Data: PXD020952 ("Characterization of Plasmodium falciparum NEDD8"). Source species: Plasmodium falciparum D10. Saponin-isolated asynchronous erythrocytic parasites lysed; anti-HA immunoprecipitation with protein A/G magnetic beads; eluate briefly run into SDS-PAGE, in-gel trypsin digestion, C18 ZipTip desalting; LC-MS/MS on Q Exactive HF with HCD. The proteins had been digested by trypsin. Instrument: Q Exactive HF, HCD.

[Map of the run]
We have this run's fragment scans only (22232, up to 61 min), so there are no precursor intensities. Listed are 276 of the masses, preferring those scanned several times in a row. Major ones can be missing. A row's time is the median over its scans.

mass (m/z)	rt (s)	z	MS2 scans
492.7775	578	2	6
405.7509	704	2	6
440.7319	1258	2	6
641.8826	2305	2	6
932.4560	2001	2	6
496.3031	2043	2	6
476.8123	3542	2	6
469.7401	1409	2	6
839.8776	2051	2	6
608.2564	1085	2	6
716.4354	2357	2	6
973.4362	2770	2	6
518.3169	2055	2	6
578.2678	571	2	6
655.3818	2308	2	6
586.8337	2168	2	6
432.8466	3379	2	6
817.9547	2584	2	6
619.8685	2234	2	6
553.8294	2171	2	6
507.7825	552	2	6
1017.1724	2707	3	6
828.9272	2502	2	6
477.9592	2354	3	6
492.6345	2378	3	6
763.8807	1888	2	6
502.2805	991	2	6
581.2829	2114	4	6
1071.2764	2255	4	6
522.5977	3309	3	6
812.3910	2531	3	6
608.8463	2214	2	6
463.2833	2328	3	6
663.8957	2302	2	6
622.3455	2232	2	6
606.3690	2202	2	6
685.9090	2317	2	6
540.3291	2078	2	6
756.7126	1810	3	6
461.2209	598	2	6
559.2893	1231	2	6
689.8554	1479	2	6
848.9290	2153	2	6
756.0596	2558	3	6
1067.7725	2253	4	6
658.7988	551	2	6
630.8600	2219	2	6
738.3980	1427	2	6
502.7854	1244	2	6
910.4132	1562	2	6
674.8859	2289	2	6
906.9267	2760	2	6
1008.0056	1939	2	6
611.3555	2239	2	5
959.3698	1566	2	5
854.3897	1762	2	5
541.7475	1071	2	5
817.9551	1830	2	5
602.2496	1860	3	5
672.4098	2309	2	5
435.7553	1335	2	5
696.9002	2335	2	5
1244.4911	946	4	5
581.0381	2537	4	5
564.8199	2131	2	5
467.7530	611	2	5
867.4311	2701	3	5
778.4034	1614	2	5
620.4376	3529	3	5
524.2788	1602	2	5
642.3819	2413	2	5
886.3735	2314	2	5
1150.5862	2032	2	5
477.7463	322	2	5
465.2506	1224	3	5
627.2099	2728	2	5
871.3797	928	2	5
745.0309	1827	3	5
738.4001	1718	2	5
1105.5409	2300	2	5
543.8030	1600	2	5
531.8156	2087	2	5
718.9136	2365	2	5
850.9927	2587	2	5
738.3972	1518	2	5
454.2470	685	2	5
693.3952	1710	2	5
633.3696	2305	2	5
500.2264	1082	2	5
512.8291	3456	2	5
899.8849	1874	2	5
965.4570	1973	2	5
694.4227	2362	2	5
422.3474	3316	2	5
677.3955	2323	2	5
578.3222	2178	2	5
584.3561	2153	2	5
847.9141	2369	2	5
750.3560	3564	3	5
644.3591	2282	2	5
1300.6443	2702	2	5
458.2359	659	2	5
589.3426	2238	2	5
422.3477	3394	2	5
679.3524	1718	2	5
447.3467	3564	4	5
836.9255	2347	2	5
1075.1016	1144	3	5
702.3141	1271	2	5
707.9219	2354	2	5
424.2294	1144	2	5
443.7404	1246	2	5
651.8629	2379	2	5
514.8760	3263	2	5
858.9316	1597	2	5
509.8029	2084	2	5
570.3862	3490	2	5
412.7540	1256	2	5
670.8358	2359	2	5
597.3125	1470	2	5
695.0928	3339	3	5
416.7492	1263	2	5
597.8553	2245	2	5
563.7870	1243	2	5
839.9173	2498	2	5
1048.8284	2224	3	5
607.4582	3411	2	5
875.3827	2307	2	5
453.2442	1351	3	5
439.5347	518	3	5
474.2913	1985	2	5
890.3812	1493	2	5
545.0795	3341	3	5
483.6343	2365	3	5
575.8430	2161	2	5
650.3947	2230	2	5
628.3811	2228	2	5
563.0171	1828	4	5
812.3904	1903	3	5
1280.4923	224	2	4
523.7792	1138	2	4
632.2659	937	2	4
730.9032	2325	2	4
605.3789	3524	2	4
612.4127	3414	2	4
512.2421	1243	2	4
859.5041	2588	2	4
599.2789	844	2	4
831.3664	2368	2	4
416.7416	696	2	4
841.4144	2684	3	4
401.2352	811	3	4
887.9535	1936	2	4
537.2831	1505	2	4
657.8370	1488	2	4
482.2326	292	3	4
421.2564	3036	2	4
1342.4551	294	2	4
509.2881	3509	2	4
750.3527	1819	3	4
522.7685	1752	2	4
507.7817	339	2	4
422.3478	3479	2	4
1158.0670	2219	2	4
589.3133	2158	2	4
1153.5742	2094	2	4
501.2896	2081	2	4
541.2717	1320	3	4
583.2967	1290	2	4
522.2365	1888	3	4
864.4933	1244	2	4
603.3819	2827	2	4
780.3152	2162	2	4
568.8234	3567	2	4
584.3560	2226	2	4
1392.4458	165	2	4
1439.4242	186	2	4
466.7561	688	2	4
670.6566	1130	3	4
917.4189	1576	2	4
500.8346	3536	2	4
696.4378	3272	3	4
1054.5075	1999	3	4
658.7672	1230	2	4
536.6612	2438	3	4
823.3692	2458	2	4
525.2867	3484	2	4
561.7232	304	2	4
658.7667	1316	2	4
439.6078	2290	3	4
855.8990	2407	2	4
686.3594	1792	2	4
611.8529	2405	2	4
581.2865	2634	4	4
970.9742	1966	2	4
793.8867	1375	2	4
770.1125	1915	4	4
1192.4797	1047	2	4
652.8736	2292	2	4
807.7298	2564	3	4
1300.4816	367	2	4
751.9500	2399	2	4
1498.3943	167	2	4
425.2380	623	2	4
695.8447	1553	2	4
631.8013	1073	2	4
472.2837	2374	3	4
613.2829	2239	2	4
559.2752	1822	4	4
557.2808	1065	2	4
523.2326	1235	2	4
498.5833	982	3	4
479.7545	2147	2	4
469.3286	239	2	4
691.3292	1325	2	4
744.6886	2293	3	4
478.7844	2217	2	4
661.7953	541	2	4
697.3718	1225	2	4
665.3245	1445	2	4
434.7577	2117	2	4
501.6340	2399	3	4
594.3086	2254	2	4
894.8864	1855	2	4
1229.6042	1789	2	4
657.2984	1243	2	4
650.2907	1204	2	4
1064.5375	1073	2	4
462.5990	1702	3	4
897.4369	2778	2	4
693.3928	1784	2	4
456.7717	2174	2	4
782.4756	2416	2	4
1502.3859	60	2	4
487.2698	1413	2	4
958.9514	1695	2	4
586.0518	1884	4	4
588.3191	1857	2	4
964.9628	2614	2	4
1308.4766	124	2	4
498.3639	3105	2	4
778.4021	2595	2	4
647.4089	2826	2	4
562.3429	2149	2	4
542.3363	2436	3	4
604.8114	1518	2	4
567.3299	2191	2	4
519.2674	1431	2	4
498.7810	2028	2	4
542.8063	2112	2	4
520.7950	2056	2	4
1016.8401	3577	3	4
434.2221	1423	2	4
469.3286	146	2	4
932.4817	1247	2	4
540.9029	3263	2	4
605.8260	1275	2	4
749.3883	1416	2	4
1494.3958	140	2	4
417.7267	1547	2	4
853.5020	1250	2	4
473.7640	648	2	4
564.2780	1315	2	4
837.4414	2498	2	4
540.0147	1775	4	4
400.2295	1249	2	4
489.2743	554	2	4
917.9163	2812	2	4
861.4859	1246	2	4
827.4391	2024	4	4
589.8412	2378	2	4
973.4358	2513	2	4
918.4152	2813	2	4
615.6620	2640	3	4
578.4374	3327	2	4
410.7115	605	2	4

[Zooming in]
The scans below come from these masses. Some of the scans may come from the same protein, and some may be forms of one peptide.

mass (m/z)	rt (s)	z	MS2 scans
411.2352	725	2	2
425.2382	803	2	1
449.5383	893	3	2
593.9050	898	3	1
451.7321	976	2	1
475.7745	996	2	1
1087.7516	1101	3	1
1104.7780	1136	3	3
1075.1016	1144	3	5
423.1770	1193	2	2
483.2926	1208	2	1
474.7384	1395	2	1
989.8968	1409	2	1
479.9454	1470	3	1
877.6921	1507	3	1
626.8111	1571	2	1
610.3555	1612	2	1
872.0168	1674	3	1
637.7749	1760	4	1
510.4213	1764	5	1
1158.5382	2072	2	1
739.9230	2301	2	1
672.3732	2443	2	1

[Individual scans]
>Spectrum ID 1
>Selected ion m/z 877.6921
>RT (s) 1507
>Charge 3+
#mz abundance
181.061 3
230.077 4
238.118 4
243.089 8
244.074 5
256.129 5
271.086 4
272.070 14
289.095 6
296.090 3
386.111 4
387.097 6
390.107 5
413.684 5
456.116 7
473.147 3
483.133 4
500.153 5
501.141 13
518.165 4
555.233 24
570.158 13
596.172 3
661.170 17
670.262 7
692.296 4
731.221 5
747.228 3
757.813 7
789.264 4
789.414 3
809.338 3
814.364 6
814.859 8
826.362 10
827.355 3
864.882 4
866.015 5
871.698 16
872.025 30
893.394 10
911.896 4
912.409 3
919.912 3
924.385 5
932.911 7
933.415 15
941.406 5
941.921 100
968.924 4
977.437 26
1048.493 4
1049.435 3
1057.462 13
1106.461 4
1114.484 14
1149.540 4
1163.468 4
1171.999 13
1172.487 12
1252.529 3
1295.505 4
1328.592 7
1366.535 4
Interpreted peaks: y4 (555.23), y5 (670.26), y6 (826.36), y6++ (413.68), y11++ (692.30), y12++ (757.81), y13++ (814.36), y14++ (864.88), y15++ (893.39), y16++ (941.92), y17++ (977.44), y18++ (1057.46), y19++ (1114.48), y20++ (1172.00), b2 (289.10), b4 (518.17), y6-NH3 (809.34), y10-NH3 (1295.51), y16-H2O++ (932.91), y16-NH3++ (933.42), y17-NH3++ (968.92), y20-NH3++ (1163.47), b2-H2O (271.09), b2-NH3 (272.07), b3-H2O (386.11), b3-NH3 (387.10), b4-H2O (500.15), b4-NH3 (501.14), b5-NH3 (661.17), b6-H2O (731.22), p-H2O+++ (871.70), p-NH3+++ (872.03), int. DN (230.08), int. PGT-H2O (238.12), int. PGT (256.13), int. C[+57.0215]DN (390.11), y13++ isotope (814.86)
Suggested sequence: QC[+57.0215]DNC[+57.0215]APGTLMASHFDRDYC[+57.0215]GR, 0.99
Source protein: Ribosomal protein S27a, putative (PF3D7_1402500, Q8IM64)

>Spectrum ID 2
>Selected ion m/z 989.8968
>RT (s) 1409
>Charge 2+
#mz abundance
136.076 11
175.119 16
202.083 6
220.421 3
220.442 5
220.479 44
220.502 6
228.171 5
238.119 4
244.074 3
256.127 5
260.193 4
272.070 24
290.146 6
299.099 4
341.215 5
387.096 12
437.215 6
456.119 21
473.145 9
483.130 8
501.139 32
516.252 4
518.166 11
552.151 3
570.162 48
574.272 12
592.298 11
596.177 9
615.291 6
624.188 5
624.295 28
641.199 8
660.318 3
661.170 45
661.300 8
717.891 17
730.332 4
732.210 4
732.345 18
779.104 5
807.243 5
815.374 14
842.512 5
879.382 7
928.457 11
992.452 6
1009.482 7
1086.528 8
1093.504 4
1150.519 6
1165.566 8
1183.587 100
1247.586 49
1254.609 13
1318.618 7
Interpreted peaks: y1 (175.12), y2 (290.15), y3 (437.22), y4 (574.27), y5 (661.30), y6 (732.35), y7 (879.38), y8 (992.45), y9 (1093.50), y10 (1150.52), y11 (1247.59), y11++ (624.30), y12 (1318.62), b2 (272.07), b3 (387.10), b4 (501.14), b5 (661.17), b6 (732.21), y7-CH4SO (815.37), y8-CH4SO (928.46), y10-CH4SO (1086.53), y11-CH4SO (1183.59), y11-CH4SO++ (592.30), y11-H2O++ (615.29), b4-H2O (483.13), a2 (244.07), a4 (473.15), int. PGT-H2O (238.12), int. PGT (256.13)
Suggested sequence: [-17.0265]-QC[+57.0215]DNC[+57.0215]APGTLM[+15.9949]ASHFDR, 0.99
Source protein: Ribosomal protein S27a, putative (PF3D7_1402500, Q8IM64)

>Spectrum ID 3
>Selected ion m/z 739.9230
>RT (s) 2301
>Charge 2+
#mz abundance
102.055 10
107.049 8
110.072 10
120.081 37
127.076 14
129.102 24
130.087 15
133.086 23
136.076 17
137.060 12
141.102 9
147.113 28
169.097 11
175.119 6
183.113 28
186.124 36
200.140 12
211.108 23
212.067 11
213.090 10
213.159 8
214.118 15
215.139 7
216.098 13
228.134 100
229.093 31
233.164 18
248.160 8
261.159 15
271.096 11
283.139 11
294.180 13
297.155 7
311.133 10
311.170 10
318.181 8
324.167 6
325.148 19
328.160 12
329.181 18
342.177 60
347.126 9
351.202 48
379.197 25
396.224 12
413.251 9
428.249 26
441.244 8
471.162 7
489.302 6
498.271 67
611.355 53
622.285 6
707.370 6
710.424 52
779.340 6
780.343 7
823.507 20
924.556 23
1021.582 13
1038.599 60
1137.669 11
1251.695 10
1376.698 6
Interpreted peaks: y1 (147.11), y2 (294.18), y3 (351.20), y4 (498.27), y5 (611.36), y6 (710.42), y7 (823.51), y8 (924.56), y9 (1038.60), y10 (1137.67), b2 (228.13), b3 (342.18), b4 (441.24), y1-H2O (129.10), y1-NH3 (130.09), b2-NH3 (211.11), b3-H2O (324.17), b3-NH3 (325.15), a2 (200.14), a4 (413.25), int. NV-CO (186.12), int. IV (213.16), int. NV (214.12), int. TI (215.14), int. NT (216.10), int. NN (229.09), int. LF-CO (233.16), int. LF (261.16), int. NTI-H2O (311.17), int. LFG (318.18), int. NNV (328.16), int. NTI (329.18), int. VNTI (428.25), imm. F (120.08)
Suggested sequence: LNNVNTIVLFGFK, 0.99
Source protein: 40S ribosomal protein S24 (PF3D7_0519400, Q8I3R6)

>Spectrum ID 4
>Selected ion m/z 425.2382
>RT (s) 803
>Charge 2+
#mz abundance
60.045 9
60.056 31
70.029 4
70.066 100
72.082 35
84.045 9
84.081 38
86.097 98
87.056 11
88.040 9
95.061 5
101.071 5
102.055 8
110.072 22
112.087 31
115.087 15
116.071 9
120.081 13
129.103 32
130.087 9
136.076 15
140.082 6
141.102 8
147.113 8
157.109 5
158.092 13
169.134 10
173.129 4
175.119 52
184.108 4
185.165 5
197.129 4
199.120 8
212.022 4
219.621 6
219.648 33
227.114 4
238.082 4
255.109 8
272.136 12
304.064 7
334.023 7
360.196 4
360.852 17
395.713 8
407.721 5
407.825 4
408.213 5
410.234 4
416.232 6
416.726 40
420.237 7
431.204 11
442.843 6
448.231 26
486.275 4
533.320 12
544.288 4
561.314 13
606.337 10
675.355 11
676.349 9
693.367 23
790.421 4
Interpreted peaks: y1 (175.12), y5 (606.34), y6 (693.37), b4 (448.23), b5 (561.31), b6 (675.36), y1-H2O (157.11), y1-NH3 (158.09), y2-NH3 (272.14), y6-NH3 (676.35), b2-NH3 (227.11), b4-NH3 (431.20), b5-NH3 (544.29), a4 (420.24), a5 (533.32), p-H2O++ (416.23), p-NH3++ (416.73), imm. S (60.05), imm. L/I (86.10), imm. N (87.06), imm. R-NH3 (112.09), imm. F (120.08)
Suggested sequence: RSGFINR, 0.99
Source protein: Uncharacterized protein (PF3D7_0210900, O96191)

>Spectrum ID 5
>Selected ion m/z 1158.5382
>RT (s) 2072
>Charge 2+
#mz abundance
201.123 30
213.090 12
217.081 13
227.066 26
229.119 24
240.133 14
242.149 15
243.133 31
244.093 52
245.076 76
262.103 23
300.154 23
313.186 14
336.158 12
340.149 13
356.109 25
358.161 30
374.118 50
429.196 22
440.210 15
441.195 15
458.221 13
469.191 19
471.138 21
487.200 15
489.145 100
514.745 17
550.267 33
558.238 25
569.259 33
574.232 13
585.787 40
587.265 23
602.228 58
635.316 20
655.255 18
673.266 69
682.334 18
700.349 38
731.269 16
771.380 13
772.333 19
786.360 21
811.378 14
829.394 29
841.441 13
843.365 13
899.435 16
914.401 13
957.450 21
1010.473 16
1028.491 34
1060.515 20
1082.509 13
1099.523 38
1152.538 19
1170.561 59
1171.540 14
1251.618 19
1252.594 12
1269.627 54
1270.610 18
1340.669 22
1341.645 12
Interpreted peaks: y2 (262.10), b4 (458.22), b5 (587.27), b6 (700.35), b7 (829.39), b8 (957.45), b9 (1028.49), b10 (1099.52), b10++ (550.27), b11 (1170.56), b11++ (585.79), b12 (1269.63), b12++ (635.32), b13 (1340.67), y2-H2O (244.09), y2-NH3 (245.08), y3-NH3 (358.16), y5-NH3 (602.23), y6-NH3 (731.27), b4-H2O (440.21), b4-NH3 (441.20), b5-H2O (569.26), b6-H2O (682.33), b7-H2O (811.38), b9-H2O (1010.47), b10-NH3 (1082.51), b11-H2O (1152.54), b12-H2O (1251.62), b12-NH3 (1252.59), int. ID-CO (201.12), int. ID (229.12), int. AAV (242.15), int. EL (243.13), int. AID (300.15), int. AAAV (313.19), int. DEE-H2O (356.11), int. DEE (374.12), int. AIDE (429.20), int. IDEE (487.20), int. DEED (489.15)
Suggested sequence: EAEKELEQAAAVAIDEEDIEN, 0.99
Source protein: GTP-binding nuclear protein Ran (P38545)

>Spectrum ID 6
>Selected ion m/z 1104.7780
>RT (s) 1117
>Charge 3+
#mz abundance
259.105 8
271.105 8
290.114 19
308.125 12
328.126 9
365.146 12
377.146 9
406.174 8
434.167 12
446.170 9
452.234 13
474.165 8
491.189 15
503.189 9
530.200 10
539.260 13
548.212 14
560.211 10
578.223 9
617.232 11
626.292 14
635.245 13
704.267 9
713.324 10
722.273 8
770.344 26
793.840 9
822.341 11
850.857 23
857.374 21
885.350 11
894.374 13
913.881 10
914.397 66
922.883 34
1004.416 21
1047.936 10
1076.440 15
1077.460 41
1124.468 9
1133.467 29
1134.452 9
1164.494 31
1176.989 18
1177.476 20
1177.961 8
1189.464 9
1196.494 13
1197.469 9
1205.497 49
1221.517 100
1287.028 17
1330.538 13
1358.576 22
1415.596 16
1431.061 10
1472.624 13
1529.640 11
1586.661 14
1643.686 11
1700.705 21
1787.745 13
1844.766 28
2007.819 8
Interpreted peaks: y5 (539.26), y6 (626.29), y7 (713.32), y8 (770.34), y9 (857.37), y10 (914.40), y11 (1077.46), y12 (1164.49), y13 (1221.52), y14 (1358.58), y15 (1415.60), y16 (1472.62), y17 (1529.64), y18 (1586.66), y18++ (793.84), y19 (1643.69), y19++ (822.34), y20 (1700.71), y20++ (850.86), y21 (1787.75), y21++ (894.37), y22 (1844.77), y22++ (922.88), y23 (2007.82), y23++ (1004.42), y24++ (1047.94), y25++ (1076.44), y27++ (1133.47), y28++ (1176.99), y29++ (1205.50), y30++ (1287.03), y31++ (1330.54), b3 (308.13), b4 (365.15), b35++ (1431.06), y22-H2O++ (913.88), y27-H2O++ (1124.47), y29-H2O++ (1196.49), b3-H2O (290.11), b5-H2O (434.17), b6-H2O (491.19), b7-H2O (548.21), b8-H2O (635.25), b9-H2O (722.27), int. GSGG (259.11)
Suggested sequence: GSYGSGGSSYGSGGGSYGSGGGGGGHGSYGSGSSSGGYR, 0.99

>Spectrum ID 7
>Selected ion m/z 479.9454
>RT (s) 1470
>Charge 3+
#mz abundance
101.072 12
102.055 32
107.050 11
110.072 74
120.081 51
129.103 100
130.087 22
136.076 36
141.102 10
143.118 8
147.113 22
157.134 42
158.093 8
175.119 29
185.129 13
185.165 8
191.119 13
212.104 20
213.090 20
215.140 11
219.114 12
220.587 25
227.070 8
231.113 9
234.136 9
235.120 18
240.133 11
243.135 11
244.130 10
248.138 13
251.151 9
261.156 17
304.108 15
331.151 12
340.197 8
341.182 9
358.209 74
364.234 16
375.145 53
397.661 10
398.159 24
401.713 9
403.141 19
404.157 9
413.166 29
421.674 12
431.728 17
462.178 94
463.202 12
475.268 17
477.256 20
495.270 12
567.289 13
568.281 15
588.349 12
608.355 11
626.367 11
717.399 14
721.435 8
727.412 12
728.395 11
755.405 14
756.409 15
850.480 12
Interpreted peaks: y1 (147.11), y2 (261.16), y3 (358.21), y4 (495.27), y4++ (248.14), y5 (608.36), y6 (721.44), y7 (850.48), b4 (475.27), b5 (588.35), b6 (717.40), y1-H2O (129.10), y1-NH3 (130.09), y2-NH3 (244.13), y3-H2O (340.20), y3-NH3 (341.18), y4-H2O (477.26), b2-NH3 (240.13), int. ILH (364.23), imm. Q (101.07), imm. E (102.06), imm. H (110.07), imm. F (120.08)
Suggested sequence: KQFALEILHPNK, 0.99
Source protein: 40S ribosomal protein S24 (PF3D7_0519400, Q8I3R6)

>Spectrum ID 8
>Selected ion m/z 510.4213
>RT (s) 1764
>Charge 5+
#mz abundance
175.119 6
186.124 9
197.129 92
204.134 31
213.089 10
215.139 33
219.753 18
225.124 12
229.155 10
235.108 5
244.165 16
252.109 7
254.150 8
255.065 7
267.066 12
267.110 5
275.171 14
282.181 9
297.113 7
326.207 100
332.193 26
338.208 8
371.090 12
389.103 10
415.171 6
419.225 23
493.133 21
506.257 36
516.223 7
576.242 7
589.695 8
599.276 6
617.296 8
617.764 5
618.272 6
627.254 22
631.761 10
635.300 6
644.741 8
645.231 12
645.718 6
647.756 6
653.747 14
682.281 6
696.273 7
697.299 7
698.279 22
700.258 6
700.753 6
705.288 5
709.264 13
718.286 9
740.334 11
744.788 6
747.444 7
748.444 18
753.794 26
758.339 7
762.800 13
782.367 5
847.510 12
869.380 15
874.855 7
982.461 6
Interpreted peaks: y2 (204.13), y3 (275.17), y4 (332.19), y5 (419.23), y6 (506.26), y7 (635.30), y8 (782.37), y13++ (653.75), y2-H2O (186.12), y13-H2O++ (644.74), y14-H2O++ (709.26), b2-H2O (225.12), b5-H2O (618.27), b7-H2O (869.38), b8-H2O (982.46), b15-H2O++ (874.86), a2 (215.14), int. YHN (415.17), int. TYHN (516.22)
Suggested sequence: EIETYHNLLEGGQEDFESSGAGK and a potassium ion in place of a proton (+37.956 Da), position not fixed by the fragments, 0.40

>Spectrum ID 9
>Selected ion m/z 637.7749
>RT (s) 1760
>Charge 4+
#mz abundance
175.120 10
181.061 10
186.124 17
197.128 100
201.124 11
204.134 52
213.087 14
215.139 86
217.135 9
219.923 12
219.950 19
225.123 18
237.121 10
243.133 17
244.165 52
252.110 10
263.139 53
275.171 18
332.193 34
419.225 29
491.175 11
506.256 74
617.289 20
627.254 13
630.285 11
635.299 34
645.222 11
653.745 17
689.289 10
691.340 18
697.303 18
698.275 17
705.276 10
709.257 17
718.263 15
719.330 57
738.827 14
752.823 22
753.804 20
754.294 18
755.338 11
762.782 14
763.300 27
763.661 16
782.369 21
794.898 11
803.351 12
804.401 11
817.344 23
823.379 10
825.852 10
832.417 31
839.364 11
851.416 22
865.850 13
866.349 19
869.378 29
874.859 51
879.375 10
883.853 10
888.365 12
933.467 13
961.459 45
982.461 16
Interpreted peaks: y2 (204.13), y3 (275.17), y4 (332.19), y5 (419.23), y6 (506.26), y7 (635.30), y8 (782.37), y13++ (653.75), y14++ (718.26), y17++ (888.37), b2 (243.13), b15++ (883.85), y2-H2O (186.12), y7-H2O (617.29), y9-H2O (879.38), y13-NH3++ (645.22), y14-H2O++ (709.26), b2-H2O (225.12), b6-H2O (755.34), b7-H2O (869.38), b8-H2O (982.46), b14-H2O++ (817.34), b15-H2O++ (874.86), a2 (215.14), int. HN (252.11)
Suggested sequence: EIETYHNLLEGGQEDFESSGAGK with a calcium ion in place of two protons (+37.947 Da) (unlocalised), 0.90

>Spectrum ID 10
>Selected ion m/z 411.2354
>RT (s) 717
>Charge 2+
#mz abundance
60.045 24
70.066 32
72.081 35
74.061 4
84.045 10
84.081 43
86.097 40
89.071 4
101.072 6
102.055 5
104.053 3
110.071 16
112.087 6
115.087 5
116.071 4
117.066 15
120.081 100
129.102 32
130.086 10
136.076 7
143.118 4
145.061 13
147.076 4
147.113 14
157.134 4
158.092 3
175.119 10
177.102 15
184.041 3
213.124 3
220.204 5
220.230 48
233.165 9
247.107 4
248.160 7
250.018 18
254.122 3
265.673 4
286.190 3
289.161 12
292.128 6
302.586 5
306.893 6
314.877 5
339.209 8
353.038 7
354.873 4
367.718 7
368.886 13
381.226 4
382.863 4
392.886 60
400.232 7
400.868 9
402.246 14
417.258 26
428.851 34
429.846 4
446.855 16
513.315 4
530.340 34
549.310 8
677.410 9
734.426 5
Interpreted peaks: y1 (147.11), y3 (417.26), y4 (530.34), y4++ (265.67), y5 (677.41), y5++ (339.21), y6 (734.43), y6++ (367.72), b2 (145.06), b3 (292.13), y1-H2O (129.10), y1-NH3 (130.09), y2-NH3 (286.19), y3-NH3 (400.23), y4-NH3 (513.32), a1 (60.05), a2 (117.07), imm. K-NH3 (84.08), imm. L/I (86.10), imm. R-NH3 (112.09), imm. F (120.08)
Suggested sequence: SGFINRK, 0.98
Source protein: Uncharacterized protein (PF3D7_0210900, O96191)

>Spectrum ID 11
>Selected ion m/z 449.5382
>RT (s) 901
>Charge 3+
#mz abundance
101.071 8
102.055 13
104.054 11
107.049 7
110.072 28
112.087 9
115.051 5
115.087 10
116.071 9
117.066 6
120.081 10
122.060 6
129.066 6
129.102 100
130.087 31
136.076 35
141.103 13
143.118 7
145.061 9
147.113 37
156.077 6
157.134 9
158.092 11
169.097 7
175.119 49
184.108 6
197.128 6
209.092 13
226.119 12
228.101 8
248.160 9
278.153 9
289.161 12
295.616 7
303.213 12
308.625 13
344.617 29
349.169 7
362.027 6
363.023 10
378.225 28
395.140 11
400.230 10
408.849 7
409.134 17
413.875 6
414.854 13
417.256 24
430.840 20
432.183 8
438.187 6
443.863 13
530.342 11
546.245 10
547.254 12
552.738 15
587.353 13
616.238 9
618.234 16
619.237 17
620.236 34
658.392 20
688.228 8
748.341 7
Interpreted peaks: y1 (175.12), y2 (303.21), y3 (417.26), y4 (530.34), y8++ (552.74), b5 (688.23), b5++ (344.62), b6++ (409.13), y1-NH3 (158.09), y3-NH3 (400.23), b2-NH3 (226.12), p-NH3+++ (443.86), imm. E (102.06), imm. R-NH3 (112.09), imm. Y (136.08)
Suggested sequence: NKYEDEINKR with a calcium ion in place of two protons (+37.947 Da); the site is not settled, 0.90

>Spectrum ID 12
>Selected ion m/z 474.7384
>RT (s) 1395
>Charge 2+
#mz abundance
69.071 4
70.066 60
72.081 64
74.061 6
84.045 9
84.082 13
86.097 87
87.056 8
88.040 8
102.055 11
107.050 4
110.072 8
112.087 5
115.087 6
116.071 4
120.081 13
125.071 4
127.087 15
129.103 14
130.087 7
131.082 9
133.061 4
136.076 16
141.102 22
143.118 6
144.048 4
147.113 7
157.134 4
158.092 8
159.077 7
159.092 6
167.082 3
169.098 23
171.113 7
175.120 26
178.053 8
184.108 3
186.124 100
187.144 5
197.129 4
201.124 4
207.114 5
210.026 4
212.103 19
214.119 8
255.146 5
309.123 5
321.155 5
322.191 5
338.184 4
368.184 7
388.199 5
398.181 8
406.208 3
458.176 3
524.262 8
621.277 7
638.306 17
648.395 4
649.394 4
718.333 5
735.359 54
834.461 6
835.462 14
Interpreted peaks: y1 (175.12), y2 (338.18), y3 (524.26), y4 (638.31), y5 (735.36), y5++ (368.18), b2 (214.12), y1-NH3 (158.09), y2-NH3 (321.16), y4-NH3 (621.28), y5-NH3 (718.33), a1 (87.06), a2 (186.12), int. PN-CO (184.11), int. VP (197.13), int. PN (212.10), int. PNW (398.18), imm. P (70.07), imm. V (72.08), imm. R-NH3 (112.09), imm. Y (136.08), imm. W (159.09)
Suggested sequence: NVPNWYR, 0.99
Source protein: GTP-binding nuclear protein Ran (P38545)

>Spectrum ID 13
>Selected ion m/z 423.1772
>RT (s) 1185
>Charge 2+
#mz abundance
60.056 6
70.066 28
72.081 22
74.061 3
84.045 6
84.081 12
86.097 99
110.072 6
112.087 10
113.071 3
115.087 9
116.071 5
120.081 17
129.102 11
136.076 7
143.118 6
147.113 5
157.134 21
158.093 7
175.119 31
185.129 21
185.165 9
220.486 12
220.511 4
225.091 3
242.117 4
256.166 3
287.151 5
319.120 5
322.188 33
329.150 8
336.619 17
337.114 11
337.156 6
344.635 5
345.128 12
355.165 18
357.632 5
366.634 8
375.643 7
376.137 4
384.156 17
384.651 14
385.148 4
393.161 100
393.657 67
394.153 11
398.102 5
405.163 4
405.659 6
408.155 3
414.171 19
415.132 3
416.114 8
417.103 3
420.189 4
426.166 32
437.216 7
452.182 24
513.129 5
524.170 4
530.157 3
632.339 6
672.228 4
Interpreted peaks: y1 (175.12), y2 (322.19), y6++ (366.63), b2 (185.13), b3 (256.17), b5 (524.17), y1-NH3 (158.09), y6-H2O++ (357.63), a2 (157.13), p-H2O++ (414.17), imm. L/I (86.10), imm. R-NH3 (112.09), imm. F (120.08)
Suggested sequence: LAADDFR, carrying a calcium ion in place of two protons (+37.947 Da) at an undetermined site, 0.85

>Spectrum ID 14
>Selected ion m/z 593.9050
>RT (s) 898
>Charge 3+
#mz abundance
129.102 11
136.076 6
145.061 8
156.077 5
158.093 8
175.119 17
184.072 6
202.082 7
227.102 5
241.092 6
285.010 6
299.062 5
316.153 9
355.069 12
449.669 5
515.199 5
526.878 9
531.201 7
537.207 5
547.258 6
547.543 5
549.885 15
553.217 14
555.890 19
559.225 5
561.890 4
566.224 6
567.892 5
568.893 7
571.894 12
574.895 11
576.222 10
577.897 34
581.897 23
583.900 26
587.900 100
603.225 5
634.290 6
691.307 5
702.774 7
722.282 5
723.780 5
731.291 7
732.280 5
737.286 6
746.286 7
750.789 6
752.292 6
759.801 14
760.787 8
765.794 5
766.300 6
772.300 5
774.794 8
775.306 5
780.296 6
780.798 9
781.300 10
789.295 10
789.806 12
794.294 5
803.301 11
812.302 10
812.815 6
Interpreted peaks: none made
Suggested sequence: no peptide assigned

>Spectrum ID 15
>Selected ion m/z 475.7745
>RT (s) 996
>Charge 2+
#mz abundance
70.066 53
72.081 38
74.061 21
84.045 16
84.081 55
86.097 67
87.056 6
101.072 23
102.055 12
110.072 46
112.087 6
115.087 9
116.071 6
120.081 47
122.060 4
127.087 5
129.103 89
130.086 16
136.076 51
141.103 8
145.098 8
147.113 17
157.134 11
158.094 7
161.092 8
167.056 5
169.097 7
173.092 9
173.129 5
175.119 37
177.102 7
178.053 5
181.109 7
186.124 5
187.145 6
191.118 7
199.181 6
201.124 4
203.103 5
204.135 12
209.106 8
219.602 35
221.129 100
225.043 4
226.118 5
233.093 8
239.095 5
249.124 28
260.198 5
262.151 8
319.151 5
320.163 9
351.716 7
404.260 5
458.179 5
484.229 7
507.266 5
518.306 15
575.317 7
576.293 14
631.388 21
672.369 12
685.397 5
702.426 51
Interpreted peaks: y1 (175.12), y3 (404.26), y4 (518.31), y5 (631.39), y6 (702.43), y6++ (351.72), b2 (249.12), b3 (320.16), y1-NH3 (158.09), y6-NH3 (685.40), a1 (74.06), a2 (221.13), imm. K-NH3 (84.08), imm. L/I (86.10), imm. N (87.06), imm. R-NH3 (112.09), imm. F (120.08)
Suggested sequence: TFALNTKR, 0.98
Source protein: Uncharacterized protein (PF3D7_0210900, O96191)

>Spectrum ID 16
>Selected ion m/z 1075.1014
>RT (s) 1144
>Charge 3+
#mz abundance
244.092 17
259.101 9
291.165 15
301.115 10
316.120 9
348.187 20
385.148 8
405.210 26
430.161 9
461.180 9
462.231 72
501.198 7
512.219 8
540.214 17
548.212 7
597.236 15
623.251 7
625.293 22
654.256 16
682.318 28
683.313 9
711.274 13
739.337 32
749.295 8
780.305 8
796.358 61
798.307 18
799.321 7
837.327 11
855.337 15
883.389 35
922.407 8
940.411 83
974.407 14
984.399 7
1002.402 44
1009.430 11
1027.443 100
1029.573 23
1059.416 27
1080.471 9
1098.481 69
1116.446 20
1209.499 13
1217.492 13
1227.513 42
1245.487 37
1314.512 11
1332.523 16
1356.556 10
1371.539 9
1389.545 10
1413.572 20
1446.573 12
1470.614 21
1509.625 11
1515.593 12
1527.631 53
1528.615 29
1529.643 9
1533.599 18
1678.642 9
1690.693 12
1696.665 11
Interpreted peaks: y3 (291.17), y4 (348.19), y5 (405.21), y6 (462.23), y7 (625.29), y8 (682.32), y9 (739.34), y10 (796.36), y11 (883.39), y12 (940.41), y13 (1027.44), y14 (1098.48), y15 (1227.51), y16 (1356.56), y17 (1413.57), y18 (1470.61), y19 (1527.63), y20 (1690.69), b4 (259.10), b5 (316.12), b7 (540.21), b8 (597.24), b9 (654.26), b10 (711.27), b11 (798.31), b12 (855.34), b13 (1002.40), b14 (1059.42), b15 (1116.45), b16 (1245.49), b16++ (623.25), b17 (1332.52), b18 (1389.55), b19 (1446.57), b20 (1533.60), b21 (1696.67), y12-H2O (922.41), y13-H2O (1009.43), y14-H2O (1080.47), y15-H2O (1209.50), y19-H2O (1509.63), b6-H2O (385.15), b11-H2O (780.31), b12-H2O (837.33), b13-H2O (984.40), b17-H2O (1314.51), b18-H2O (1371.54), b20-H2O (1515.59), b21-H2O (1678.64), a7 (512.22), a13 (974.41), a16 (1217.49), int. GGE (244.09), int. GGGE (301.12)
Suggested sequence: GGSGGSHGGGSGFGGESGGSYGGGEEASGSGGGYGGGSGK, 0.99

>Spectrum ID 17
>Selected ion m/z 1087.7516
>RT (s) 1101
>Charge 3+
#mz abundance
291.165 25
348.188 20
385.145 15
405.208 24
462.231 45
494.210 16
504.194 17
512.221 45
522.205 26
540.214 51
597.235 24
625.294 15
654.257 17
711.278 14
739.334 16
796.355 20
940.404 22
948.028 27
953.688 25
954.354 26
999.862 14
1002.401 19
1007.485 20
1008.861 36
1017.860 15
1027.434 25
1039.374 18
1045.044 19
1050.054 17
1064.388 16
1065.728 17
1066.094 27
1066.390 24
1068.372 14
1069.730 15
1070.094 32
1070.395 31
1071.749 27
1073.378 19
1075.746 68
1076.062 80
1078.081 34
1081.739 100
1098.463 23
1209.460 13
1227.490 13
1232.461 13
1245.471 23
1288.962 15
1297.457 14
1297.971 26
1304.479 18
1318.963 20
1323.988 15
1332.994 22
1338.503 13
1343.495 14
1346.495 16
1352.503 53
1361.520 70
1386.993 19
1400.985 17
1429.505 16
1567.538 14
Interpreted peaks: y3 (291.17), y4 (348.19), y5 (405.21), y6 (462.23), y7 (625.29), y9 (739.33), y10 (796.36), y12 (940.40), y13 (1027.43), y14 (1098.46), y24++ (1008.86), y25++ (1073.38), y29++ (1232.46), y31++ (1304.48), y32++ (1332.99), y33++ (1361.52), b7 (540.21), b8 (597.24), b9 (654.26), b10 (711.28), b13 (1002.40), b16 (1245.47), b25++ (1017.86), b33++ (1318.96), y24-H2O++ (999.86), y25-H2O++ (1064.39), y32-H2O++ (1323.99), y33-H2O++ (1352.50), b6-H2O (385.15), b7-H2O (522.21), b16-H2O (1227.49), a7 (512.22), p-H2O+++ (1081.74)
Suggested sequence: GGSGGSHGGGSGFGGESGGSYGGGEEASGSGGGYGGGSGK with a calcium ion in place of two protons (+37.947 Da); the site is not settled, 0.40

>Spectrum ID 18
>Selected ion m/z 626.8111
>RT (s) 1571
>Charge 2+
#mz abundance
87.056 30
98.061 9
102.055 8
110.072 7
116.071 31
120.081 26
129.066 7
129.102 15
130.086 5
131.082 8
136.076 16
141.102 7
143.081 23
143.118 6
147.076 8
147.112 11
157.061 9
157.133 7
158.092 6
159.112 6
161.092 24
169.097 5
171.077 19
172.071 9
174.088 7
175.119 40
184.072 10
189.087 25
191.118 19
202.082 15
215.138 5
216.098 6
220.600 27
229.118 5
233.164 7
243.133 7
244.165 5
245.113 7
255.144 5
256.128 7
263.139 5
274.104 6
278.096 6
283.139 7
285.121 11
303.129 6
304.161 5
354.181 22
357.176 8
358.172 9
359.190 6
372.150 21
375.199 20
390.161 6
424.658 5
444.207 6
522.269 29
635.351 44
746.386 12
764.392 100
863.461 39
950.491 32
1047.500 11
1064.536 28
Interpreted peaks: y1 (175.12), y2 (304.16), y3 (375.20), y4 (522.27), y5 (635.35), y6 (764.39), y7 (863.46), y8 (950.49), y9 (1064.54), b2 (189.09), b3 (303.13), b4 (390.16), y1-NH3 (158.09), y3-NH3 (358.17), y6-H2O (746.39), y9-NH3 (1047.50), b2-H2O (171.08), b3-H2O (285.12), b4-H2O (372.15), a2 (161.09), int. NS-CO (174.09), int. NS-H2O (184.07), int. NS (202.08), int. EL-CO (215.14), int. TN (216.10), int. VE (229.12), int. EL (243.13), imm. N (87.06), imm. E (102.06), imm. F (120.08)
Suggested sequence: STNSVELFAER, 0.99
Source protein: 40S ribosomal protein S3 (PF3D7_1465900, Q8IKH8)

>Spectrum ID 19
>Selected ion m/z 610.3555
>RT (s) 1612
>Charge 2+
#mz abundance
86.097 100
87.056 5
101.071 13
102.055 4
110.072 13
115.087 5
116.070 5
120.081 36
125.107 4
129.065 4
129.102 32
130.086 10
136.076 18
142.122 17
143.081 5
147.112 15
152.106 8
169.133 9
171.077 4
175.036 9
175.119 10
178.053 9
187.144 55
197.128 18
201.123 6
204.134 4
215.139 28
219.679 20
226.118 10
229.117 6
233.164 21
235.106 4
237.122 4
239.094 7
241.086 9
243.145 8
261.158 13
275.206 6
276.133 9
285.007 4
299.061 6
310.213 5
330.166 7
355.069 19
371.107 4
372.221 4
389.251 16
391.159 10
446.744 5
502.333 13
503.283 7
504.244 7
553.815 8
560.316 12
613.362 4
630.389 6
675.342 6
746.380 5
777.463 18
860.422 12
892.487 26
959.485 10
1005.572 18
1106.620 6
Interpreted peaks: y1 (147.11), y2 (275.21), y3 (389.25), y4 (502.33), y5 (630.39), y6 (777.46), y7 (892.49), y7++ (446.74), y8 (1005.57), y8++ (503.28), y9 (1106.62), y9++ (553.82), b2 (215.14), y1-H2O (129.10), y1-NH3 (130.09), y3-NH3 (372.22), y5-NH3 (613.36), b2-H2O (197.13), b3-H2O (310.21), a2 (187.14), int. LD-CO (201.12), int. LD (229.12), int. NK (243.15), int. FQ (276.13), int. TLD (330.17), int. DFQ (391.16), int. LDFQ (504.24), imm. L/I (86.10), imm. N (87.06), imm. Q (101.07), imm. F (120.08)
Suggested sequence: LTLDFQINKK, 0.99
Source protein: 40S ribosomal protein S17, putative (PF3D7_1242700, Q8I502)

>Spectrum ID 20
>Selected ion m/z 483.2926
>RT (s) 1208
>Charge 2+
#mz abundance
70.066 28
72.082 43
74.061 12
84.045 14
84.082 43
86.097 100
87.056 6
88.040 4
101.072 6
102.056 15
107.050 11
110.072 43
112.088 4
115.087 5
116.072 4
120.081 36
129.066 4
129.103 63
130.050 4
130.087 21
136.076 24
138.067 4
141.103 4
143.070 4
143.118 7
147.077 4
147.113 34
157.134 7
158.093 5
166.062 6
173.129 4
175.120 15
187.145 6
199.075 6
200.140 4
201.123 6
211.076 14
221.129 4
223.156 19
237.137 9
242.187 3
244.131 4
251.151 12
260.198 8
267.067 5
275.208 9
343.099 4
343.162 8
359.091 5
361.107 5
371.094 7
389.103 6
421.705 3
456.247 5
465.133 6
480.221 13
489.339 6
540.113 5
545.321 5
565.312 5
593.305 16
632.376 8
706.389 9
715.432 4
Interpreted peaks: y1 (147.11), y2 (260.20), y6 (715.43), b2 (251.15), b4 (480.22), b5 (593.31), b6 (706.39), y1-H2O (129.10), y1-NH3 (130.09), y2-H2O (242.19), a2 (223.16), a5 (565.31), int. IND (343.16), int. INDI (456.25), imm. K-NH3 (84.08), imm. L/I (86.10), imm. N (87.06), imm. D (88.04), imm. H (110.07)
Suggested sequence: HINDIIIK, 0.65
Source protein: nicotinamidase (PF3D7_0320500, O97284), if the peptide is right

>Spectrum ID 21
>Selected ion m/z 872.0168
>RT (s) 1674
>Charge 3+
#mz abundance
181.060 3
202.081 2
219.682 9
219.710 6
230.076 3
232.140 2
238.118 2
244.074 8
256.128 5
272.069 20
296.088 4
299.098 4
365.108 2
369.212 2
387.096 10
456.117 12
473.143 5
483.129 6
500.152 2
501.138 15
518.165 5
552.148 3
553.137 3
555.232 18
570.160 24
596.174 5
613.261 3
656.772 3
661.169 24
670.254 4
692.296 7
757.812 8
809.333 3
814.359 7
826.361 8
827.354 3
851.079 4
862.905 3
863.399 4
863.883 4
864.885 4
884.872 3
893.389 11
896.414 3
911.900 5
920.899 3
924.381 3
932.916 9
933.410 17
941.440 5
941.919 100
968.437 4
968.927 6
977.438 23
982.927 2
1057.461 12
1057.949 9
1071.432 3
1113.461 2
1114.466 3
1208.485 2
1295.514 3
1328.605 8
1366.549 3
Compared with scan 1, the neutral mass is about 17.03 Da lighter. The peaks in common include that scan's y12++, y13++, y14++, y15++, y16++, y17++, y18++ and y19++. Moved by the same mass: scan 1's b2 to 272.07, b4 to 501.14.
Interpreted peaks: y2 (232.14), y4 (555.23), y5 (670.25), y6 (826.36), y9++ (613.26), y10++ (656.77), y11++ (692.30), y12++ (757.81), y13++ (814.36), y14++ (864.89), y15++ (893.39), y16++ (941.92), y17++ (977.44), y18++ (1057.46), y19++ (1114.47), b2 (272.07), b3 (387.10), b4 (501.14), b5 (661.17), y6-NH3 (809.33), y8-NH3 (1071.43), y9-NH3 (1208.49), y10-NH3 (1295.51), y11-NH3 (1366.55), y15-NH3++ (884.87), y16-H2O++ (932.92), y16-NH3++ (933.41), y17-H2O++ (968.44), y17-NH3++ (968.93), b4-H2O (483.13), a2 (244.07), a4 (473.14), int. DN-CO (202.08), int. DN (230.08), int. PGT-H2O (238.12), int. PGT (256.13), int. PGTL (369.21)
Suggested sequence: [-17.0265]-QC[+57.0215]DNC[+57.0215]APGTLMASHFDRDYC[+57.0215]GR, 0.99
Source protein: Ribosomal protein S27a, putative (PF3D7_1402500, Q8IM64)

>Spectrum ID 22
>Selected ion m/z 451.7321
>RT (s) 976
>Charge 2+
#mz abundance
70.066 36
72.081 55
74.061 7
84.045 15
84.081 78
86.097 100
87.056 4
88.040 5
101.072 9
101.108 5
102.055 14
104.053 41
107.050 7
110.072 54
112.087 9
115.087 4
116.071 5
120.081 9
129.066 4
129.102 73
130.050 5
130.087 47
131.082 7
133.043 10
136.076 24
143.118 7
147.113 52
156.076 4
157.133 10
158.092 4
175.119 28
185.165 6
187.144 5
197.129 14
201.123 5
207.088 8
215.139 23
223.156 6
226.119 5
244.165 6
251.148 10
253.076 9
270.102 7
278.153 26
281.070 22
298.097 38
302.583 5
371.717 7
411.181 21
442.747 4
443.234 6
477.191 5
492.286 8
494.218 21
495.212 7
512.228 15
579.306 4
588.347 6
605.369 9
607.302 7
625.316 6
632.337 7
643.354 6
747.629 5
Interpreted peaks: y1 (147.11), y2 (278.15), y4 (492.29), y5 (605.37), y6++ (371.72), b2 (298.10), b3 (411.18), b4 (512.23), b5 (625.32), y1-H2O (129.10), y1-NH3 (130.09), y5-NH3 (588.35), b4-H2O (494.22), b5-H2O (607.30), a1 (133.04), a2 (270.10), int. LT-CO (187.14), int. LT-H2O (197.13), int. LT (215.14), int. HL-CO (223.16), int. HL (251.15), imm. T (74.06), imm. K-NH3 (84.08), imm. L/I (86.10), imm. K (101.11), imm. M (104.05), imm. H (110.07)
Suggested sequence: C[+57.0215]HLTIMK, 0.99
Source protein: Ribosomal protein S27a, putative (PF3D7_1402500, Q8IM64)

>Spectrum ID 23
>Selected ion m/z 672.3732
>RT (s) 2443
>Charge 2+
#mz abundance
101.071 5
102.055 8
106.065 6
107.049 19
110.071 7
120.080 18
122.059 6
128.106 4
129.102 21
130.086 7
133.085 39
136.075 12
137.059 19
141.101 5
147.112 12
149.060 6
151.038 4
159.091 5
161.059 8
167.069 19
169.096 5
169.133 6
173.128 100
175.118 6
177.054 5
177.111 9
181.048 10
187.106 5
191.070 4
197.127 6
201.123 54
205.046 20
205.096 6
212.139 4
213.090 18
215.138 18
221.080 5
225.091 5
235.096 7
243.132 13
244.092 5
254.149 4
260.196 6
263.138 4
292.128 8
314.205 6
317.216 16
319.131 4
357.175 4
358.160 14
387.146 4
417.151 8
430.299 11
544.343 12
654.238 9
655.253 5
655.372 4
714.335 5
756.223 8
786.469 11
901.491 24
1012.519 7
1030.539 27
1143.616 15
Interpreted peaks: y1 (147.11), y2 (260.20), y3 (317.22), y4 (430.30), y5 (544.34), y7 (786.47), y8 (901.49), y9 (1030.54), y10 (1143.62), b2 (201.12), b3 (314.21), y1-H2O (129.10), y1-NH3 (130.09), y6-H2O (655.37), y9-H2O (1012.52), a2 (173.13), int. IE-CO (215.14), int. IE (243.13), int. EN (244.09), int. LEN (357.18), int. IED (358.16), imm. E (102.06)
Suggested sequence: SIIEDLENLGLK, 0.99
Source protein: glutamate--tRNA ligase (PF3D7_1349200, Q8IDK7)

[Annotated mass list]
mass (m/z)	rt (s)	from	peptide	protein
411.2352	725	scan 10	SGFINRK	Uncharacterized protein (O96191)
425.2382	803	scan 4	RSGFINR	Uncharacterized protein (O96191)
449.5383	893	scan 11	NKYEDEINKR, carrying a calcium ion in place of two protons (+37.947 Da) at an undetermined site	-
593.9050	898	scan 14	unlabelled	-
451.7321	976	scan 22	C[+57.0215]HLTIMK	Ribosomal protein S27a, putative (Q8IM64)
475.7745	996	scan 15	TFALNTKR	Uncharacterized protein (O96191)
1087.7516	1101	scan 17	GGSGGSHGGGSGFGGESGGSYGGGEEASGSGGGYGGGSGK plus a calcium ion in place of two protons (+37.947 Da), site not determined (only a guess)	-
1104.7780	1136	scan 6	GSYGSGGSSYGSGGGSYGSGGGGGGHGSYGSGSSSGGYR	-
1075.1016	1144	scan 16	GGSGGSHGGGSGFGGESGGSYGGGEEASGSGGGYGGGSGK	-
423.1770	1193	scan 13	LAADDFR with a calcium ion in place of two protons (+37.947 Da) (unlocalised)	-
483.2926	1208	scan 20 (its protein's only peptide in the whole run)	HINDIIIK (uncertain)	nicotinamidase (O97284), if the peptide is right (rests on one peptide)
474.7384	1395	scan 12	NVPNWYR	GTP-binding nuclear protein Ran (P38545)
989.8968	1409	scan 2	[-17.0265]-QC[+57.0215]DNC[+57.0215]APGTLM[+15.9949]ASHFDR	Ribosomal protein S27a, putative (Q8IM64)
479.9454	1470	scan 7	KQFALEILHPNK	40S ribosomal protein S24 (Q8I3R6)
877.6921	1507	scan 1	QC[+57.0215]DNC[+57.0215]APGTLMASHFDRDYC[+57.0215]GR	Ribosomal protein S27a, putative (Q8IM64)
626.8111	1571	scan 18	STNSVELFAER	40S ribosomal protein S3 (Q8IKH8)
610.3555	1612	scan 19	LTLDFQINKK	40S ribosomal protein S17, putative (Q8I502)
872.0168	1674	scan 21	[-17.0265]-QC[+57.0215]DNC[+57.0215]APGTLMASHFDRDYC[+57.0215]GR	Ribosomal protein S27a, putative (Q8IM64)
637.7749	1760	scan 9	EIETYHNLLEGGQEDFESSGAGK and a calcium ion in place of two protons (+37.947 Da), position not fixed by the fragments	-
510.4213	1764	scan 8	EIETYHNLLEGGQEDFESSGAGK + a potassium ion in place of a proton (+37.956 Da) (site open) (only a guess)	-
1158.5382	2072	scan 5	EAEKELEQAAAVAIDEEDIEN	GTP-binding nuclear protein Ran (P38545)
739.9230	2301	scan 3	LNNVNTIVLFGFK	40S ribosomal protein S24 (Q8I3R6)
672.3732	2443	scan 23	SIIEDLENLGLK	glutamate--tRNA ligase (Q8IDK7)

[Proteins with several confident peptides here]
- Scans 1, 2, 21 and 22: 3 peptides of Ribosomal protein S27a, putative (PF3D7_1402500, Q8IM64). These scans cover residues 120-148 of its 149 residues.
- Scans 3 and 7: 2 peptides of 40S ribosomal protein S24 (PF3D7_0519400, Q8I3R6). These scans cover residues 21-32 and 50-62 of its 133 residues.
- Scans 4, 10 and 15: 3 peptides of Uncharacterized protein (PF3D7_0210900, O96191). These scans cover residues 65-72 and 193-200 of its 284 residues.
- Scans 5 and 12: 2 peptides of GTP-binding nuclear protein Ran (P38545). These scans cover residues 99-105 and 194-214 of its 214 residues.